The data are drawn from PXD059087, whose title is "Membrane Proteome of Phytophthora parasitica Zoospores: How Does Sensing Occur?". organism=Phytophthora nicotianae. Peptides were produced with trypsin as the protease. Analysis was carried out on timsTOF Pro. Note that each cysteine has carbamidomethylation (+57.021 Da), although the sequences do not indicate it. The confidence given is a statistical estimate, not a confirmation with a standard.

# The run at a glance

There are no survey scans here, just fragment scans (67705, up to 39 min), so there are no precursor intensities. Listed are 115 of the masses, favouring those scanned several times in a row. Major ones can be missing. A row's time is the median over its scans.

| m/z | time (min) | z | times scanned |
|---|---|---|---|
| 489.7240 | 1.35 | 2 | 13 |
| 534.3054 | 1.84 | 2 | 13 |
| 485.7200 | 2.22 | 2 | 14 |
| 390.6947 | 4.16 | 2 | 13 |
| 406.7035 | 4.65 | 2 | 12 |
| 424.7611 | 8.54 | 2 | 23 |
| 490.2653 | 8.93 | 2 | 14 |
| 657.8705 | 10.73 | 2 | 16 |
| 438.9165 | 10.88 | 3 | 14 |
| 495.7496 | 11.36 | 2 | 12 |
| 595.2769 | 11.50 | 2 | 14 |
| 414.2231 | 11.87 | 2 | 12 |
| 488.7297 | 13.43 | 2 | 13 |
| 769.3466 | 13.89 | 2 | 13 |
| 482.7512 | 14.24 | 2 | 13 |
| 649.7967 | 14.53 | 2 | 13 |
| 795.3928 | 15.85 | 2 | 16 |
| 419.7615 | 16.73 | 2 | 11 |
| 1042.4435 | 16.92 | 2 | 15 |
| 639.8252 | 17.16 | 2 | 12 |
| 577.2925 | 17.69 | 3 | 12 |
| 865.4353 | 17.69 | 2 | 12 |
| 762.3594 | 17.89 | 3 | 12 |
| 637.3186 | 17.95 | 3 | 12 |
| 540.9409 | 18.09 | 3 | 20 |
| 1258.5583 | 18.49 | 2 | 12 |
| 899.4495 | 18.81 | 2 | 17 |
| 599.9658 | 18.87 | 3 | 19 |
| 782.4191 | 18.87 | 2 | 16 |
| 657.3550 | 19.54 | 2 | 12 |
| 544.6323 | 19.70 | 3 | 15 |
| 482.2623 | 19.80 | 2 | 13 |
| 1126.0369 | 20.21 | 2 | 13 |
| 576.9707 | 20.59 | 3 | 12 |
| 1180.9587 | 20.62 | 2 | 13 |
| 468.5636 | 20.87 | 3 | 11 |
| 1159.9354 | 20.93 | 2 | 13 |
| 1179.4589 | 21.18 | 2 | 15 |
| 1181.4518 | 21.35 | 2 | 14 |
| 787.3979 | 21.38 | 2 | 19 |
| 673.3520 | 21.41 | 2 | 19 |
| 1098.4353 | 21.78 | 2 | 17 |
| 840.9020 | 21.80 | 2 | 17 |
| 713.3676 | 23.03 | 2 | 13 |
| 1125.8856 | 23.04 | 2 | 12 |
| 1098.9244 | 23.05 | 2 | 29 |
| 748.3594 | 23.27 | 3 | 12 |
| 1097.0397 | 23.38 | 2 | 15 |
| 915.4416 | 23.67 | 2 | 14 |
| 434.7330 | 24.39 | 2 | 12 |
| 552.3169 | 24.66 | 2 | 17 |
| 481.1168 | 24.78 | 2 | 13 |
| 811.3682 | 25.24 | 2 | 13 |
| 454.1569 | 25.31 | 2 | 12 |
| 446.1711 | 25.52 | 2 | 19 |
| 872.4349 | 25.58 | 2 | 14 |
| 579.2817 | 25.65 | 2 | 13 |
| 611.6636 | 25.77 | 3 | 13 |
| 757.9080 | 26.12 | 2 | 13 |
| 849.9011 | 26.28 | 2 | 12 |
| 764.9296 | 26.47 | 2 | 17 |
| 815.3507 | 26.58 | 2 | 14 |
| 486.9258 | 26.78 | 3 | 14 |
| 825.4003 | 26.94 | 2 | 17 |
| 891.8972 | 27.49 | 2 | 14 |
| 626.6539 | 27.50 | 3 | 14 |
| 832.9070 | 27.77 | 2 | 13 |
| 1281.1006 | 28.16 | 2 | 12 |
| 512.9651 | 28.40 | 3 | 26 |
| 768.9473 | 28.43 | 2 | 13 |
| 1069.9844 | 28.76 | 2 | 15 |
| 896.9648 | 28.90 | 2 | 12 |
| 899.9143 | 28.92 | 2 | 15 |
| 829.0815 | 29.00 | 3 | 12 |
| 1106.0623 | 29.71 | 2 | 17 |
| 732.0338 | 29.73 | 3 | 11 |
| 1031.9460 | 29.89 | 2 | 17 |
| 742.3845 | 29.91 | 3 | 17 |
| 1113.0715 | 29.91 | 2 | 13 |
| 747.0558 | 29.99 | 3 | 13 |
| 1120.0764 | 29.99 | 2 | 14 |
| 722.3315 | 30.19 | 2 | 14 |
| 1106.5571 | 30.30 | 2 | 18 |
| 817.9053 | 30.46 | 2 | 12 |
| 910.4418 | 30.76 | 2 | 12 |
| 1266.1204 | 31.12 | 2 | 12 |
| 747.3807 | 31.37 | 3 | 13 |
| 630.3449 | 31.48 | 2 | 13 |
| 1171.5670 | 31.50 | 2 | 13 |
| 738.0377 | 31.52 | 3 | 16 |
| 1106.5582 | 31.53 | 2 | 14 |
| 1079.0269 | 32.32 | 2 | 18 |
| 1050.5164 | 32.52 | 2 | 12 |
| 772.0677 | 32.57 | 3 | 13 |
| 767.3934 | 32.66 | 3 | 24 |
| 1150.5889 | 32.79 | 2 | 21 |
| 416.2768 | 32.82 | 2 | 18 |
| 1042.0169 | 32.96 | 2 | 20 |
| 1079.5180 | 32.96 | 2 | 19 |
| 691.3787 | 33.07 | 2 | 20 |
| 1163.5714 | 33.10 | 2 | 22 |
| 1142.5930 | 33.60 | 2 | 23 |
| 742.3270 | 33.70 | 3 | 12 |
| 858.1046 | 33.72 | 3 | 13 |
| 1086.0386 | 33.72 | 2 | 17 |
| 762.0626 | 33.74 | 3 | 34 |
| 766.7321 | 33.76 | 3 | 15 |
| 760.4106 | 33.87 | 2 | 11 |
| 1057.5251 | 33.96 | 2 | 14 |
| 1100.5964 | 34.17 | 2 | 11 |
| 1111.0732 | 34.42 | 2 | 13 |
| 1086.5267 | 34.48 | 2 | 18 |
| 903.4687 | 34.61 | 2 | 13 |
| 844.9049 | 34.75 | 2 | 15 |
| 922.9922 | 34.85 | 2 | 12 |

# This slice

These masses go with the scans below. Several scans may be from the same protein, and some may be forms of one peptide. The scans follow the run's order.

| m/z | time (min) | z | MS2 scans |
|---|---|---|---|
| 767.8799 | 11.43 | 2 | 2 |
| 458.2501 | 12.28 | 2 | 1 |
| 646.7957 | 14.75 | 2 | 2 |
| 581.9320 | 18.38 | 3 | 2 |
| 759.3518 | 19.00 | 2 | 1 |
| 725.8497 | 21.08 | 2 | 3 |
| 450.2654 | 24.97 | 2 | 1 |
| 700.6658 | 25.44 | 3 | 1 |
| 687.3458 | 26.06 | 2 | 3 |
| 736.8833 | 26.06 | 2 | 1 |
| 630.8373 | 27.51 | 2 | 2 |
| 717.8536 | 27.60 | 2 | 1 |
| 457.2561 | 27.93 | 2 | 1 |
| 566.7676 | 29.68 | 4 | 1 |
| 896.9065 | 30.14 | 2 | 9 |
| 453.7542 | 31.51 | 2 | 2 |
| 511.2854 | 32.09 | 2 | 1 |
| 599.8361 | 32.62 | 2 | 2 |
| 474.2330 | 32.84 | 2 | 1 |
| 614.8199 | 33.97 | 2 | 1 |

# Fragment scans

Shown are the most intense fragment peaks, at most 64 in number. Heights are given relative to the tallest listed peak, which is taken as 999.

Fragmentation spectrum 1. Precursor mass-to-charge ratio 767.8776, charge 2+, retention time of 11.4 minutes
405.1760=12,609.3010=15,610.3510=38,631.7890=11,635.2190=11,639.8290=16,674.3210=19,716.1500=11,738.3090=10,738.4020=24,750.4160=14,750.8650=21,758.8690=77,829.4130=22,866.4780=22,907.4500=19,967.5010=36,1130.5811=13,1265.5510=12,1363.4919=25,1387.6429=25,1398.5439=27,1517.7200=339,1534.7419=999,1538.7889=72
Peak assignments: b3 (405.1760), y5 (610.3510), y6 (738.4020), parent-H2O++ (758.8690), y8 (967.5010), y9 (1130.5811), parent (1534.7419)
Best hit: QEFYTQQHNLAR
How sure: probable
Source protein: NADH:ubiquinone oxidoreductase intermediate-associated protein 30 domain-containing protein (L914_06531, W2LEQ2)

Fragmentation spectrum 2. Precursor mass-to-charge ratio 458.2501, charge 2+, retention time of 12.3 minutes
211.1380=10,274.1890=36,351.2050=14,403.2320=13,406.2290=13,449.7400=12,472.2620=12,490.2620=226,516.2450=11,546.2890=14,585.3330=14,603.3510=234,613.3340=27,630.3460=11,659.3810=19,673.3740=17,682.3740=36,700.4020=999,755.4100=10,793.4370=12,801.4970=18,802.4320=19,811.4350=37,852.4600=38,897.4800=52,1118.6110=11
Peak assignments: y2 (274.1890), y3 (403.2320), parent-NH3++ (449.7400), y4 (490.2620), y5-H2O (585.3330), y5 (603.3510), y6 (700.4020)
Best hit: NTPLSEVR
How sure: secure
Source protein: Syntaxin-2 (AM587_10003212, A0A0W8C6R1)

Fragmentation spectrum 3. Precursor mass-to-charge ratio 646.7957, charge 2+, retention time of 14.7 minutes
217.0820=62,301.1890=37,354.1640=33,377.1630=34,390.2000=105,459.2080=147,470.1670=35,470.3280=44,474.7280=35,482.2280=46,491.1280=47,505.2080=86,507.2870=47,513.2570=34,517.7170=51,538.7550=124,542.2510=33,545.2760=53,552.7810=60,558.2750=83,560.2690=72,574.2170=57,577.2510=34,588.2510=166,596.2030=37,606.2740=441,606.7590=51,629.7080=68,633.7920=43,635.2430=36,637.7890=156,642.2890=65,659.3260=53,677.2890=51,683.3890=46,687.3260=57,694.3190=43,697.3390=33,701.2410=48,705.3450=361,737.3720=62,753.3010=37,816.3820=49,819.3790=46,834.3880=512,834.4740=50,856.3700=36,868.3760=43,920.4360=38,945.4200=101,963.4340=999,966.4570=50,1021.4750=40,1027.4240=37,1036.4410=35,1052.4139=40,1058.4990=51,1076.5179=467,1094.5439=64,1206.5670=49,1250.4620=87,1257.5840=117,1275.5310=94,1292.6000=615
Peak assignments: b2 (217.0820), y4 (390.2000), b4 (459.2080), y10++ (538.7550), b5 (588.2510), y6 (606.2740), parent-H2O++ (637.7890), a6 (659.3260), b6 (687.3260), y7 (705.3450), y8-H2O (816.3820), y8 (834.3880), y9-H2O (945.4200), y9 (963.4340), y10-H2O (1058.4990), y10 (1076.5179)
Best hit: SEIEEVTDGADK
How sure: secure
Source protein: Dynein gamma chain, flagellar outer arm (L914_00386, W2P7N4)

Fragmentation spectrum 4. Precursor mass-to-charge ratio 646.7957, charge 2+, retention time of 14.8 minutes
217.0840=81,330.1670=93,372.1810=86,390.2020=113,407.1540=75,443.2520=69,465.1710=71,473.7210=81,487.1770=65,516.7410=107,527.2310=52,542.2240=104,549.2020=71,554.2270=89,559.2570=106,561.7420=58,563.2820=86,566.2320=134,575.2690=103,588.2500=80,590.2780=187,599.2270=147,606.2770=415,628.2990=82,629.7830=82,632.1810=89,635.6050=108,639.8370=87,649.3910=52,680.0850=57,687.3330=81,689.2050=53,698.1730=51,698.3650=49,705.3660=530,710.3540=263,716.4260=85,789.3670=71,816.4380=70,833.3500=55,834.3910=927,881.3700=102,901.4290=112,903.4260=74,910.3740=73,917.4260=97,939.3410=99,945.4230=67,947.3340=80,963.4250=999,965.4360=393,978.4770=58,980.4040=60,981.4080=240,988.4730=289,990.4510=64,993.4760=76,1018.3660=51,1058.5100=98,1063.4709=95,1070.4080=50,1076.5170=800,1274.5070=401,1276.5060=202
The same precursor as scan 3 and at about the same time. Recurring here: scan 3's b2, b5, b6, y4, y6, y8, y9 and y10.
Peak assignments: b2 (217.0840), b3 (330.1670), int. EIE (372.1810), y4 (390.2020), b5 (588.2500), y6 (606.2770), b6 (687.3330), y8 (834.3910), y9-H2O (945.4230), y9 (963.4250), y10-H2O (1058.5100), y10 (1076.5170)
Best hit: SEIEEVTDGADK
How sure: secure
Source protein: Dynein gamma chain, flagellar outer arm (L914_00386, W2P7N4)

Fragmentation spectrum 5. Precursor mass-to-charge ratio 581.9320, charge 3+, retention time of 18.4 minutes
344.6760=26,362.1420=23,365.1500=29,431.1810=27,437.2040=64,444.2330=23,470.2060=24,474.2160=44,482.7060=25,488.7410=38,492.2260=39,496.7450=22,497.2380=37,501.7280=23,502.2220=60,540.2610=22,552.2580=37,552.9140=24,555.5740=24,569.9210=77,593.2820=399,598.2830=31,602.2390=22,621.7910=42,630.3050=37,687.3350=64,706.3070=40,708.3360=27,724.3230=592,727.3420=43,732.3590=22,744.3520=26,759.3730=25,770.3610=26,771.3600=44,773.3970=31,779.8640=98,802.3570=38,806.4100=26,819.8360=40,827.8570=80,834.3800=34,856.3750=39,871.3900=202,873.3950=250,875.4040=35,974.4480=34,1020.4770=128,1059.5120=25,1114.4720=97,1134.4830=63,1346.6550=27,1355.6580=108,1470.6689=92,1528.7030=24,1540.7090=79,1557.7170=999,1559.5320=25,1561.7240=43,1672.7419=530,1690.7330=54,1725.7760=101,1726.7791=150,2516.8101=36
Peak assignments: int. MTE (362.1420), int. DSDL (431.1810), b8++ (437.2040), y4-H2O (474.2160), y4 (492.2260), b9-H2O++ (501.7280), b5 (502.2220), y5 (593.2820), y10++ (621.7910), b6 (630.3050), y6-H2O (706.3070), y6 (724.3230), y12-NH3++ (727.3420), b7 (744.3520), y13-H2O++ (770.3610), y14-H2O++ (827.8570), b8-NH3 (856.3750), y7 (871.3900), b8 (873.3950), b9 (1020.4770), y9 (1114.4720), b10-NH3 (1134.4830), y11 (1355.6580), y12 (1470.6689), y13-NH3 (1540.7090), y13 (1557.7170), y14 (1672.7419)
Best hit: ADSDLKNEFMTESEK
How sure: secure
Source protein: Dynein gamma chain, flagellar outer arm (L914_00386, W2P7N4)

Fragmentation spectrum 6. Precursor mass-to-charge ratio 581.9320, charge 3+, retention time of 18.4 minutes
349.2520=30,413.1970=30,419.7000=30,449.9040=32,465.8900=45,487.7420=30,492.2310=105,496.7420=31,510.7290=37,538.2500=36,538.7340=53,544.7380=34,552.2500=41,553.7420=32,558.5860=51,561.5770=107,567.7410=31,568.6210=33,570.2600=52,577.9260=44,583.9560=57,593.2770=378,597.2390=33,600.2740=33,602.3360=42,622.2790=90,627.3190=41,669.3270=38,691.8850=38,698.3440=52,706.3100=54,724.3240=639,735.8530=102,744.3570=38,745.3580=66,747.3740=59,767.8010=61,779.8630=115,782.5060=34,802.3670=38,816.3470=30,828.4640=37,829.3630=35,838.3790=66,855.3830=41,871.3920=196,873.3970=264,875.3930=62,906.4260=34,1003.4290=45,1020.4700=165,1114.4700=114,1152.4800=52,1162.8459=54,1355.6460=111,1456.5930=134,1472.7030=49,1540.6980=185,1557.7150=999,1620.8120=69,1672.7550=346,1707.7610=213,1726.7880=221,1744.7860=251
The same precursor as scan 5 and at about the same time. Recurring here: that scan's y4, y5, y6, y7, y9, y11, y13 and y14.
Peak assignments: y4 (492.2310), b9++ (510.7290), b10-NH3++ (567.7410), y5 (593.2770), y11-H2O++ (669.3270), y6-H2O (706.3100), y6 (724.3240), y12++ (735.8530), b7 (744.3570), b8-H2O (855.3830), y7 (871.3920), b8 (873.3970), b9-NH3 (1003.4290), b9 (1020.4700), y9 (1114.4700), y11 (1355.6460), y13-NH3 (1540.6980), y13 (1557.7150), y14 (1672.7550)
Best hit: ADSDLKNEFMTESEK
How sure: secure
Source protein: Dynein gamma chain, flagellar outer arm (L914_00386, W2P7N4)

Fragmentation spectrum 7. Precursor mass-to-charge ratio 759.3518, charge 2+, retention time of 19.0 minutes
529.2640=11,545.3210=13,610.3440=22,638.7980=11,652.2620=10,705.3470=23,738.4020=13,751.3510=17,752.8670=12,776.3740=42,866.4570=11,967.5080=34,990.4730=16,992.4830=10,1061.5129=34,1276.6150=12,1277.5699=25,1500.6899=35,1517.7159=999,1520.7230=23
Relative to scan 1, this peptide measures about 17.05 Da lighter. Recurring here: scan 1's y5, y6 and y8.
Peak assignments: y5 (610.3440), b5 (652.2620), y6 (738.4020), y7 (866.4570), y8 (967.5080), parent (1517.7159)
Best hit: (pyro)-QEFYTQQHNLAR
How sure: probable
Source protein: NADH:ubiquinone oxidoreductase intermediate-associated protein 30 domain-containing protein (L914_06531, W2LEQ2)

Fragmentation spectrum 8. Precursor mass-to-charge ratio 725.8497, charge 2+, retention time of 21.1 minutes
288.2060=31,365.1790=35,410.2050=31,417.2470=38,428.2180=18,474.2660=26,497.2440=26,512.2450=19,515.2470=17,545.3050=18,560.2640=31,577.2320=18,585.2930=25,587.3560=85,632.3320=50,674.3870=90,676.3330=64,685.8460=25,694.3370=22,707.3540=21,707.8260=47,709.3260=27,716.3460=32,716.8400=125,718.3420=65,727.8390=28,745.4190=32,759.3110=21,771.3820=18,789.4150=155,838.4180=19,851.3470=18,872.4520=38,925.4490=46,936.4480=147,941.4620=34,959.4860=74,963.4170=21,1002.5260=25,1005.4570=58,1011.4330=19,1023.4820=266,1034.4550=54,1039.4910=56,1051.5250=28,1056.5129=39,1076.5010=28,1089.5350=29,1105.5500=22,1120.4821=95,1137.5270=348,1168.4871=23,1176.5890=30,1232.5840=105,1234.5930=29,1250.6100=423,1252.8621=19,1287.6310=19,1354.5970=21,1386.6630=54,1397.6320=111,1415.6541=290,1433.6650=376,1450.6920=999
Peak assignments: y2 (288.2060), b4-H2O (410.2050), y3 (417.2470), b4 (428.2180), b5-H2O (497.2440), y9++ (512.2450), b5 (515.2470), y10-H2O++ (560.2640), y5 (587.3560), y6 (674.3870), parent-H2O++ (716.8400), b7-H2O (759.3110), y7 (789.4150), y8-CH4SO (872.4520), y8 (936.4480), y9-CH4SO (959.4860), y9-H2O (1005.4570), y9 (1023.4820), b10 (1034.4550), y10 (1137.5270), y11-H2O (1232.5840), y11 (1250.6100), parent (1450.6920)
Best hit: EALNSM(ox)DSGLELR
How sure: secure
Source protein: Dynein gamma chain, flagellar outer arm (L914_00386, W2P7N4)

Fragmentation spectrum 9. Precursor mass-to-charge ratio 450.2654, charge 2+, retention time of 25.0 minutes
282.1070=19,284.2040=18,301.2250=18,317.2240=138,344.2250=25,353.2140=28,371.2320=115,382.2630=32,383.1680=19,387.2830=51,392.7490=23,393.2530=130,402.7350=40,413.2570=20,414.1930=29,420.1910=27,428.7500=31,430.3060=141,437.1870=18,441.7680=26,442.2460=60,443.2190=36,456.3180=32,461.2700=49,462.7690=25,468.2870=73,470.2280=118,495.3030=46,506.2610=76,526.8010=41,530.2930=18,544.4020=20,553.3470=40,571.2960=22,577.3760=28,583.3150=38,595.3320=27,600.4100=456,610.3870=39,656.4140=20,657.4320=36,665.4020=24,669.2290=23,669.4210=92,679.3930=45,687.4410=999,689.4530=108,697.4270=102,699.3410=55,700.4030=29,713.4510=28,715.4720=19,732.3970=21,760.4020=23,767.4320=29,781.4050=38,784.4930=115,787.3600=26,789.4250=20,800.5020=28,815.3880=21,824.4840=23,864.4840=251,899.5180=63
Peak assignments: b3-H2O (282.1070), y3 (317.2240), y7++ (344.2250), int. SGIL (371.2320), y8++ (392.7490), y4 (430.3060), int. PSGIL (468.2870), b5 (470.2280), b6 (583.3150), y6 (600.4100), y7-H2O (669.4210), y7 (687.4410), y8 (784.4930), parent (899.5180)
Best hit: DPSGILLGK
How sure: secure
Source protein: PLAC8 family protein (L916_03407, W2LQX9)

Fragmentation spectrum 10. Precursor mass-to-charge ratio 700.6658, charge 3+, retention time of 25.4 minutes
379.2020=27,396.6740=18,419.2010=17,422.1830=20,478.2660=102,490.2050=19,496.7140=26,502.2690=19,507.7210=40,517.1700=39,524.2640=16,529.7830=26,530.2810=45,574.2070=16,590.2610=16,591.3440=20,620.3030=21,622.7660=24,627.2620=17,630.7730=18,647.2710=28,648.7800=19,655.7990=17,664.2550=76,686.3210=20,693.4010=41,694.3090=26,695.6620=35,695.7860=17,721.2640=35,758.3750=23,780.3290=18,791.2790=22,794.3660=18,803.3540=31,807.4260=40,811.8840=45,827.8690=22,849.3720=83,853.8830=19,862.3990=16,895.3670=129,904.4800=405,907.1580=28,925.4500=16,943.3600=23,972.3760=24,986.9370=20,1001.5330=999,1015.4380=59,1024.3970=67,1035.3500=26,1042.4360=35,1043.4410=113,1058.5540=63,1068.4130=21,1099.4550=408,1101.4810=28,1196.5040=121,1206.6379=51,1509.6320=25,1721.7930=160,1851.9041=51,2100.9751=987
Peak assignments: b3 (379.2020), y4 (478.2660), int. PGSCD (517.1700), y10++ (529.7830), y5 (591.3440), b6 (620.3030), b12++ (647.2710), b13-H2O++ (695.7860), b7 (780.3290), b15-NH3++ (803.3540), y7 (807.4260), b8 (895.3670), y8 (904.4800), y17++ (925.4500), y9 (1001.5330), b9 (1042.4360), y10 (1058.5540), b10 (1099.4550), b11 (1196.5040), b14 (1509.6320), y16 (1721.7930)
Best hit: SYKPGSCDFGPPDTLPAYK
How sure: secure
Source protein: PLAC8 family protein (L916_03407, W2LQX9)

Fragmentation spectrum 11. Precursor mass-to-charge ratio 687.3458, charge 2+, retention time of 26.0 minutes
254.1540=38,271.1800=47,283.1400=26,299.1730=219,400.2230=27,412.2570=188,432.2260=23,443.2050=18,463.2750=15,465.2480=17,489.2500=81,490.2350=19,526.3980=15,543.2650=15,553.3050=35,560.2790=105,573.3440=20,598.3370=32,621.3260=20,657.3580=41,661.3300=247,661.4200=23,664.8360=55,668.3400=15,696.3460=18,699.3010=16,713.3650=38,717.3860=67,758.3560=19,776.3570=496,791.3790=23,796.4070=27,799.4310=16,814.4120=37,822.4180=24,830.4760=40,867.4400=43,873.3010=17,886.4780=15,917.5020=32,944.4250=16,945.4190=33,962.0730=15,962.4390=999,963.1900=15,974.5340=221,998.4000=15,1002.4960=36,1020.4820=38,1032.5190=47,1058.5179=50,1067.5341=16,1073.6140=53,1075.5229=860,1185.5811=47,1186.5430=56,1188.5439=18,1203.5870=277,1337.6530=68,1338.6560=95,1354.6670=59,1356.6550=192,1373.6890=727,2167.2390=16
Peak assignments: none made
Best hit: unassigned

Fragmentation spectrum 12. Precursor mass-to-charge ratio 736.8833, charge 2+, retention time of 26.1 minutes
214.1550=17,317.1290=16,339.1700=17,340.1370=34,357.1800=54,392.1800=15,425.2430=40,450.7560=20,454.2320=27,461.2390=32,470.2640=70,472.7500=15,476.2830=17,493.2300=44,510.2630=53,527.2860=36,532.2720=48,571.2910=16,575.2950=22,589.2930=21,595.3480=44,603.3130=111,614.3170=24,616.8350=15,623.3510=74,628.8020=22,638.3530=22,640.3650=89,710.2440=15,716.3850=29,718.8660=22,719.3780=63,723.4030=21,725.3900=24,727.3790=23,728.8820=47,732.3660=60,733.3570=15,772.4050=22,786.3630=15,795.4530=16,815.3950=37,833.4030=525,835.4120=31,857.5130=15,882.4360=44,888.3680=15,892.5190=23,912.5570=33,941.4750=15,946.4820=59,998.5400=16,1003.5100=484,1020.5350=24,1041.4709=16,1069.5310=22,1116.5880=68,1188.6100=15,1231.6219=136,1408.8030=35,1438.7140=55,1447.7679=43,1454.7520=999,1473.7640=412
Peak assignments: a2 (214.1550), b3-H2O (339.1700), b3 (357.1800), y4 (461.2390), b4 (470.2640), b5-NH3 (510.2630), b5 (527.2860), y5 (532.2720), y6 (603.3130), b6-NH3 (623.3510), b6 (640.3650), b7-H2O (723.4030), y7 (732.3660), y8-H2O (815.3950), y8 (833.4030), y9 (946.4820), y10 (1003.5100), y11 (1116.5880), y12 (1231.6219)
Best hit: QIDIGITEAANEAK
How sure: secure
Source protein: Dynein gamma chain, flagellar outer arm (L914_00386, W2P7N4)

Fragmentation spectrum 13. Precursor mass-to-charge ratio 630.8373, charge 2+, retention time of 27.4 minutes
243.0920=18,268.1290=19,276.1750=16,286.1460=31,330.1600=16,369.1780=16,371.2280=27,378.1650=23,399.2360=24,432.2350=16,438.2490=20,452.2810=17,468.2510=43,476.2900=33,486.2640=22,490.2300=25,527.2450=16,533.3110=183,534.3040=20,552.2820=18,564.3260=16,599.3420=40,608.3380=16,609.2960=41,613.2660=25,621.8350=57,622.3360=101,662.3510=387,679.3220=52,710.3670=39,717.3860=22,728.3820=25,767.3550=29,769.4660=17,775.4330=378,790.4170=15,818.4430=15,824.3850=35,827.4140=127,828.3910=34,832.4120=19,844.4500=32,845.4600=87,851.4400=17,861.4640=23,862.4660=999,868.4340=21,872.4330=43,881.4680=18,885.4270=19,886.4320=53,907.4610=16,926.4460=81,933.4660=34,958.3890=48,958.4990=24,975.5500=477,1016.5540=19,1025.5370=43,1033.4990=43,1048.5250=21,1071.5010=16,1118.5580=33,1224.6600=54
Peak assignments: b3-H2O (268.1290), b5-H2O (468.2510), y4 (476.2900), b5 (486.2640), y5 (533.3110), b6 (599.3420), parent-H2O++ (621.8350), parent-NH3++ (622.3360), y6 (662.3510), b7-H2O (710.3670), b7 (728.3820), y7 (775.4330), y8-H2O (844.4500), y8 (862.4660), b9-H2O (868.4340), y9 (975.5500)
Best hit: EGVLSLEGTVTR
How sure: probable
Source protein: Dynein heavy chain 6 (AM587_10016410, A0A0W8CHB7)

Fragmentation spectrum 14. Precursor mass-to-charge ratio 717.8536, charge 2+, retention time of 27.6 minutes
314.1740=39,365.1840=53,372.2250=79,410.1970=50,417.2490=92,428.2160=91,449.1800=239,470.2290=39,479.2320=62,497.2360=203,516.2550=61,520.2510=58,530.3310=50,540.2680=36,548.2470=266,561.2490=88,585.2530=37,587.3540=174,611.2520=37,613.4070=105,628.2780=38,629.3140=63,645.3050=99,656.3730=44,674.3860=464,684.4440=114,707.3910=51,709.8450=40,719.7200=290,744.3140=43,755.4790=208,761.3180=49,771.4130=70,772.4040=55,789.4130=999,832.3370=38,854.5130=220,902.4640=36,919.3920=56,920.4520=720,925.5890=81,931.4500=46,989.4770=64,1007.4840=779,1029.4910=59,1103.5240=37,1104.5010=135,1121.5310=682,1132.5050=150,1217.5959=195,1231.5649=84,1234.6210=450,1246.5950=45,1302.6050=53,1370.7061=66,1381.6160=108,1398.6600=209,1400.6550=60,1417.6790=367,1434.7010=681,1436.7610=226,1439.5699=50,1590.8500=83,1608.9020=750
Against scan 8, the neutral mass is about 15.99 Da lighter. Recurring here: scan 8's b4, y3, y5, y6 and y7. Moved by the same mass: that scan's y8 to 920.4520, y9 to 1007.4840, y10 to 1121.5310, y11 to 1234.6210.
Peak assignments: b3 (314.1740), y3 (417.2490), b4 (428.2160), b5-H2O (497.2360), y4 (530.3310), y5 (587.3540), b6-H2O (628.2780), y6-H2O (656.3730), y6 (674.3860), b7 (761.3180), y7 (789.4130), y8 (920.4520), y9-H2O (989.4770), y9 (1007.4840), y10-H2O (1103.5240), y10-NH3 (1104.5010), y10 (1121.5310), y11-NH3 (1217.5959), y11 (1234.6210), parent (1434.7010)
Best hit: EALNSMDSGLELR
How sure: secure
Source protein: Dynein gamma chain, flagellar outer arm (L914_00386, W2P7N4)

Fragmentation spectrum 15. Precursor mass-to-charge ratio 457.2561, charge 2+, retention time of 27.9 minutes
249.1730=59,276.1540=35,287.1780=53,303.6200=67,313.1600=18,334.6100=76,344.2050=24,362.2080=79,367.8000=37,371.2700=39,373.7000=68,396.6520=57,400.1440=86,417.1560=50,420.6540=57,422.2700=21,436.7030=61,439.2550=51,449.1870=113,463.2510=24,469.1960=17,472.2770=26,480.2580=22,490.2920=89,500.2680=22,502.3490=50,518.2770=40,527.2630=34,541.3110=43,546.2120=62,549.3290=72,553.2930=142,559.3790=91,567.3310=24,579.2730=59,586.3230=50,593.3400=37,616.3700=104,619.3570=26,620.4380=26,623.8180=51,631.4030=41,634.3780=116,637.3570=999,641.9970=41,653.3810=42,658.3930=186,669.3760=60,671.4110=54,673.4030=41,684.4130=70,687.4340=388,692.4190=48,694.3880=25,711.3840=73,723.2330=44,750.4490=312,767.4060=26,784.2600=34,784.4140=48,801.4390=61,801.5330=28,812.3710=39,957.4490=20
Peak assignments: y2 (276.1540), int. LFT (362.2080), y4-H2O (472.2770), y4 (490.2920), y5-H2O (619.3570), y5 (637.3570), y6 (750.4490), b6 (767.4060)
Best hit: YLFTLEK
How sure: favoured
Source protein: Dynein gamma chain, flagellar outer arm (L914_00386, W2P7N4), if the peptide is right

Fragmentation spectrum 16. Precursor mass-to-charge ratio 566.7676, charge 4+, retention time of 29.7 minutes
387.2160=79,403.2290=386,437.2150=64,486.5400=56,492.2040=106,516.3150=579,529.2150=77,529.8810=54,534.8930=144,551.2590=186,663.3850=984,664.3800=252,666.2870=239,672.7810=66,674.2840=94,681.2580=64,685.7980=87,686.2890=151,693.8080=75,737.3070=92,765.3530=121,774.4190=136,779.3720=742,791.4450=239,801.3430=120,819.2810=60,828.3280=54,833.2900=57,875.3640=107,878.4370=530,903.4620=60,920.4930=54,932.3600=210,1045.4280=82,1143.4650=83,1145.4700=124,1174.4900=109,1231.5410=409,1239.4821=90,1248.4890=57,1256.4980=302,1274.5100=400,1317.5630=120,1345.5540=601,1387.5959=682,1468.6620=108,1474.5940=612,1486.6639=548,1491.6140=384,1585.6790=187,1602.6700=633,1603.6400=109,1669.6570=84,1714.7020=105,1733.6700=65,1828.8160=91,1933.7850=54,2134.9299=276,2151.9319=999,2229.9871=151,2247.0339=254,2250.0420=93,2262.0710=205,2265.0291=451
Peak assignments: none made
Best hit: unassigned

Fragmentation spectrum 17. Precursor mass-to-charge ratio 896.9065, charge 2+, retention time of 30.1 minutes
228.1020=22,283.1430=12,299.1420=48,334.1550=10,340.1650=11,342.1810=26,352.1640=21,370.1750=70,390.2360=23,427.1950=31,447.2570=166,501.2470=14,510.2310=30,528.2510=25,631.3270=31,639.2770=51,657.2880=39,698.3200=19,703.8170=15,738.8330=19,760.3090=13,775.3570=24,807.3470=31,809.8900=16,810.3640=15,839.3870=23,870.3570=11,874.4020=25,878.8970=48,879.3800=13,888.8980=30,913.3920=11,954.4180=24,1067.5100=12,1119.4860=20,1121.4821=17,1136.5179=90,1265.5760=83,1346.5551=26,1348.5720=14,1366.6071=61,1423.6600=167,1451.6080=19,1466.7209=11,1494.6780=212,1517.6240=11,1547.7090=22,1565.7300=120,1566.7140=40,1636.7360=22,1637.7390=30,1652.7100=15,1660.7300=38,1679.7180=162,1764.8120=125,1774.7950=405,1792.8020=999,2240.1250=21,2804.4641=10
Peak assignments: none made
Best hit: not identified

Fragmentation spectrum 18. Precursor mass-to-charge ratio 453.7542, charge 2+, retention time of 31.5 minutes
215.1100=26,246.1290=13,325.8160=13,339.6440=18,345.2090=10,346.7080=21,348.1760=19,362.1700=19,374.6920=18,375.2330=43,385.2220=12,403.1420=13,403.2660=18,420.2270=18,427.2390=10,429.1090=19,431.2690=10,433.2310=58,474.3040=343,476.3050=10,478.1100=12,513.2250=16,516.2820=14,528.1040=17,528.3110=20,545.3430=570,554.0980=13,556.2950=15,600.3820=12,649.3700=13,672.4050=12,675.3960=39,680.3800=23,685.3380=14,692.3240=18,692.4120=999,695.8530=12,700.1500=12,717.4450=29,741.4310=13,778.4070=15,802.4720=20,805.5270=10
Peak assignments: y6++ (346.7080), b3 (362.1700), y3 (375.2330), int. FAVL (431.2690), y4 (474.3040), y5-NH3 (528.3110), y5 (545.3430), y6 (692.4120)
Best hit: DVFAVLSR
How sure: probable
Source protein: Dynein gamma chain, flagellar outer arm (L914_00386, W2P7N4)

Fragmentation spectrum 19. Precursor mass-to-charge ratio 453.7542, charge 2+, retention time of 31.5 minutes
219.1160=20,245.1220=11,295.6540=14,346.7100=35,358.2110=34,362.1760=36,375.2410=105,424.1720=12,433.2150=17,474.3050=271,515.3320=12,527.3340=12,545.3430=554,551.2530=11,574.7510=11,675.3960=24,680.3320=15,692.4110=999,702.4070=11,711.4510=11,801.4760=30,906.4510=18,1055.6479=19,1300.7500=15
The same precursor as scan 18 and at about the same time. Recurring here: scan 18's b3, y3, y4, y5, y6 and y6++.
Peak assignments: int. FA (219.1160), y2-NH3 (245.1220), y6++ (346.7100), y3-NH3 (358.2110), b3 (362.1760), y3 (375.2410), b4 (433.2150), y4 (474.3050), y5-H2O (527.3340), y5 (545.3430), y6-NH3 (675.3960), y6 (692.4110)
Best hit: DVFAVLSR
How sure: secure
Source protein: Dynein gamma chain, flagellar outer arm (L914_00386, W2P7N4)

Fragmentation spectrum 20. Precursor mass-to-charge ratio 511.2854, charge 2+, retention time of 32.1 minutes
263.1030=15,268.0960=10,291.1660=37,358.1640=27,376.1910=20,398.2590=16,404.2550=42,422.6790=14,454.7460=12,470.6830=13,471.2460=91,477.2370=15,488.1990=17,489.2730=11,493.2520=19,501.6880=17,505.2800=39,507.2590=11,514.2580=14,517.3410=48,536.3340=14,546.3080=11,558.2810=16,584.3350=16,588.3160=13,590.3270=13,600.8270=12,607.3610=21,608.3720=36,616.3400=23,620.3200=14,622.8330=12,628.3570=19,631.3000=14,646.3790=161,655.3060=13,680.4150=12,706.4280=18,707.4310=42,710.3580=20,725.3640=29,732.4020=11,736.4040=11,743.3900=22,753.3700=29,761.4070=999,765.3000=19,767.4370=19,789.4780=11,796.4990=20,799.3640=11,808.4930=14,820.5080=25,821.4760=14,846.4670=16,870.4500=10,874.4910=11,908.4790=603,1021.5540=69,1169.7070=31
Peak assignments: int. FD (263.1030), y3 (291.1660), int. DEL (358.1640), b3 (376.1910), y4 (404.2550), y8++ (454.7460), int. DELL (471.2460), y5 (517.3410), y6-H2O (628.3570), y6 (646.3790), y7-H2O (743.3900), y7 (761.4070), y8 (908.4790)
Best hit: LFDELLSGK
How sure: secure
Source protein: Dynein gamma chain, flagellar outer arm (L914_00386, W2P7N4)

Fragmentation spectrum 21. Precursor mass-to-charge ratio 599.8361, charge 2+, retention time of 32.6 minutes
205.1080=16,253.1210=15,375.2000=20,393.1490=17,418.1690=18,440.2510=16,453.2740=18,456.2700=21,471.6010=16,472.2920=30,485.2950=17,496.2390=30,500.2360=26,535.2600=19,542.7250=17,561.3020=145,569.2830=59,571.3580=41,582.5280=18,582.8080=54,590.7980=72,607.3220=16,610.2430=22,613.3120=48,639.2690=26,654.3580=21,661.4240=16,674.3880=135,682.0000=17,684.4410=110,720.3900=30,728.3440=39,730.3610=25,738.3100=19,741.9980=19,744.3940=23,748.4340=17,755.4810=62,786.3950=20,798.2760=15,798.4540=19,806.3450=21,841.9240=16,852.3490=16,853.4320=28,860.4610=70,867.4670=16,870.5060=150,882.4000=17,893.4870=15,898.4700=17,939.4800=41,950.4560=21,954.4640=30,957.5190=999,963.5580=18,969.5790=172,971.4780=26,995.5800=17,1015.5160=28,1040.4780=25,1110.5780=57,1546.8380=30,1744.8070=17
Peak assignments: y3 (375.2000), y5 (561.3020), y6 (674.3880), y7 (860.4610), y8 (957.5190)
Best hit: QIPWLSVAER
How sure: favoured
Source protein: Dynein gamma chain, flagellar outer arm (L914_00386, W2P7N4), if the peptide is right

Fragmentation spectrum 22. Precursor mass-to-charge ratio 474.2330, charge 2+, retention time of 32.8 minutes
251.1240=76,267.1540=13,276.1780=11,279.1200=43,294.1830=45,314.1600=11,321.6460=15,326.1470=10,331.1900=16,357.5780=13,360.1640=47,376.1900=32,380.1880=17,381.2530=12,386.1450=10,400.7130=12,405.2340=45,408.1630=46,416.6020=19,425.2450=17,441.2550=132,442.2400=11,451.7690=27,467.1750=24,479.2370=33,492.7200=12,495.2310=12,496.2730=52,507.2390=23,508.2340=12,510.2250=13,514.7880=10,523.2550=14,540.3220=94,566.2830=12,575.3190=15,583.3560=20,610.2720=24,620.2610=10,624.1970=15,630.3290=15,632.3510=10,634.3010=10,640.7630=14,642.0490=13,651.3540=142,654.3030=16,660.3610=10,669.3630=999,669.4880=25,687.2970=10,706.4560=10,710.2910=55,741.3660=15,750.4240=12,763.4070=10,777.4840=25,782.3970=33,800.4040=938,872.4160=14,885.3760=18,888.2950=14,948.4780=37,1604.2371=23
Peak assignments: a2 (251.1240), b2 (279.1200), y2 (294.1830), int. MEV (360.1640), int. EVF (376.1900), y6++ (400.7130), b3 (408.1630), y3 (441.2550), a4 (479.2370), b4 (507.2390), y4 (540.3220), y5-H2O (651.3540), b5 (654.3030), y5 (669.3630), y6-H2O (782.3970), y6 (800.4040)
Best hit: FMEVFFK
How sure: probable
Source protein: Syntaxin-2 (AM587_10003212, A0A0W8C6R1)

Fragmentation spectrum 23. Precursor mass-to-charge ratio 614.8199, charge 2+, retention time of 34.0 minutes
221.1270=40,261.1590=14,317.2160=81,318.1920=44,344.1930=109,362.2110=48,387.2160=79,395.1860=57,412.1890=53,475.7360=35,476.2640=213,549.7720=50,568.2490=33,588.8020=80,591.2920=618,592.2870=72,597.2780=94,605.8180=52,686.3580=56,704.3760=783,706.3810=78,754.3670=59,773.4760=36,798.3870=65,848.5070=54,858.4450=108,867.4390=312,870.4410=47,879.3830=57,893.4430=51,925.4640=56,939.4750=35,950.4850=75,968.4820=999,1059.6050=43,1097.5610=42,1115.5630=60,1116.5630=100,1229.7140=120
Peak assignments: b2 (261.1590), b3-H2O (344.1930), b3 (362.2110), int. FTY (412.1890), y8-H2O++ (475.7360), y4 (476.2640), y9-NH3++ (549.7720), y5 (591.2920), parent-H2O++ (605.8180), y6-H2O (686.3580), y6 (704.3760), y7 (867.4390), b8-H2O (939.4750), y8-H2O (950.4850), y8 (968.4820), y9-H2O (1097.5610), y9 (1115.5630)
Best hit: LFTYLDGFPR
How sure: secure
Source protein: NADH:ubiquinone oxidoreductase intermediate-associated protein 30 domain-containing protein (L914_06531, W2LEQ2)

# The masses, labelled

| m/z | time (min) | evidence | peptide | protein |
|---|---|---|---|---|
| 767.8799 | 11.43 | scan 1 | QEFYTQQHNLAR | NADH:ubiquinone oxidoreductase intermediate-associated protein 30 domain-containing protein (W2LEQ2) |
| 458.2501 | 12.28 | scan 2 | NTPLSEVR | Syntaxin-2 (A0A0W8C6R1) |
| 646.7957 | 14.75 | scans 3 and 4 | SEIEEVTDGADK | Dynein gamma chain, flagellar outer arm (W2P7N4) |
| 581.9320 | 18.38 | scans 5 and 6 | ADSDLKNEFMTESEK | Dynein gamma chain, flagellar outer arm (W2P7N4) |
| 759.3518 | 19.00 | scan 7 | (pyro)-QEFYTQQHNLAR | NADH:ubiquinone oxidoreductase intermediate-associated protein 30 domain-containing protein (W2LEQ2) |
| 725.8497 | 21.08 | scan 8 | EALNSM(ox)DSGLELR | Dynein gamma chain, flagellar outer arm (W2P7N4) |
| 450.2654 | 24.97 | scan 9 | DPSGILLGK | PLAC8 family protein (W2LQX9) |
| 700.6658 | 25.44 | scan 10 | SYKPGSCDFGPPDTLPAYK | PLAC8 family protein (W2LQX9) |
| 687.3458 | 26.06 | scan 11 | unknown | - |
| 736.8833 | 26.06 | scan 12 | QIDIGITEAANEAK | Dynein gamma chain, flagellar outer arm (W2P7N4) |
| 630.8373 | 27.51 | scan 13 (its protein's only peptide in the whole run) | EGVLSLEGTVTR | Dynein heavy chain 6 (A0A0W8CHB7) (rests on one peptide) |
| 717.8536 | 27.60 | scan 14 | EALNSMDSGLELR | Dynein gamma chain, flagellar outer arm (W2P7N4) |
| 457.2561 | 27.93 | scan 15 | YLFTLEK (uncertain) | Dynein gamma chain, flagellar outer arm (W2P7N4), if the peptide is right |
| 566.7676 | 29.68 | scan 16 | unknown | - |
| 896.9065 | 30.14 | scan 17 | unknown | - |
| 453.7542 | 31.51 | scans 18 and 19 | DVFAVLSR | Dynein gamma chain, flagellar outer arm (W2P7N4) |
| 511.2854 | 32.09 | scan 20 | LFDELLSGK | Dynein gamma chain, flagellar outer arm (W2P7N4) |
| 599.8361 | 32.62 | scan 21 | QIPWLSVAER (uncertain) | Dynein gamma chain, flagellar outer arm (W2P7N4), if the peptide is right |
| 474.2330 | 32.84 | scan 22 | FMEVFFK | Syntaxin-2 (A0A0W8C6R1) |
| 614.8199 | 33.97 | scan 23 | LFTYLDGFPR | NADH:ubiquinone oxidoreductase intermediate-associated protein 30 domain-containing protein (W2LEQ2) |

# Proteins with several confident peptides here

- Scans 1, 7 and 23: 2 peptides of NADH:ubiquinone oxidoreductase intermediate-associated protein 30 domain-containing protein (L914_06531, W2LEQ2). These scans cover residues 149-158 and 203-214 of its 221 residues.
- Scans 2 and 22: 2 peptides of Syntaxin-2 (AM587_10003212, A0A0W8C6R1). These scans cover residues 35-41 and 140-147 of its 326 residues.
- Scans 3, 4, 5, 6, 8, 12, 14, 18, 19 and 20: 6 peptides of Dynein gamma chain, flagellar outer arm (L914_00386, W2P7N4). These scans cover residues 38-46, 149-163, 170-182, 283-290, 312-325 and 1437-1448 of its 4622 residues. Scans 15 and 21 may belong here too.
- Scans 9 and 10: 2 peptides of PLAC8 family protein (L916_03407, W2LQX9). These scans cover residues 36-44 and 150-168 of its 168 residues.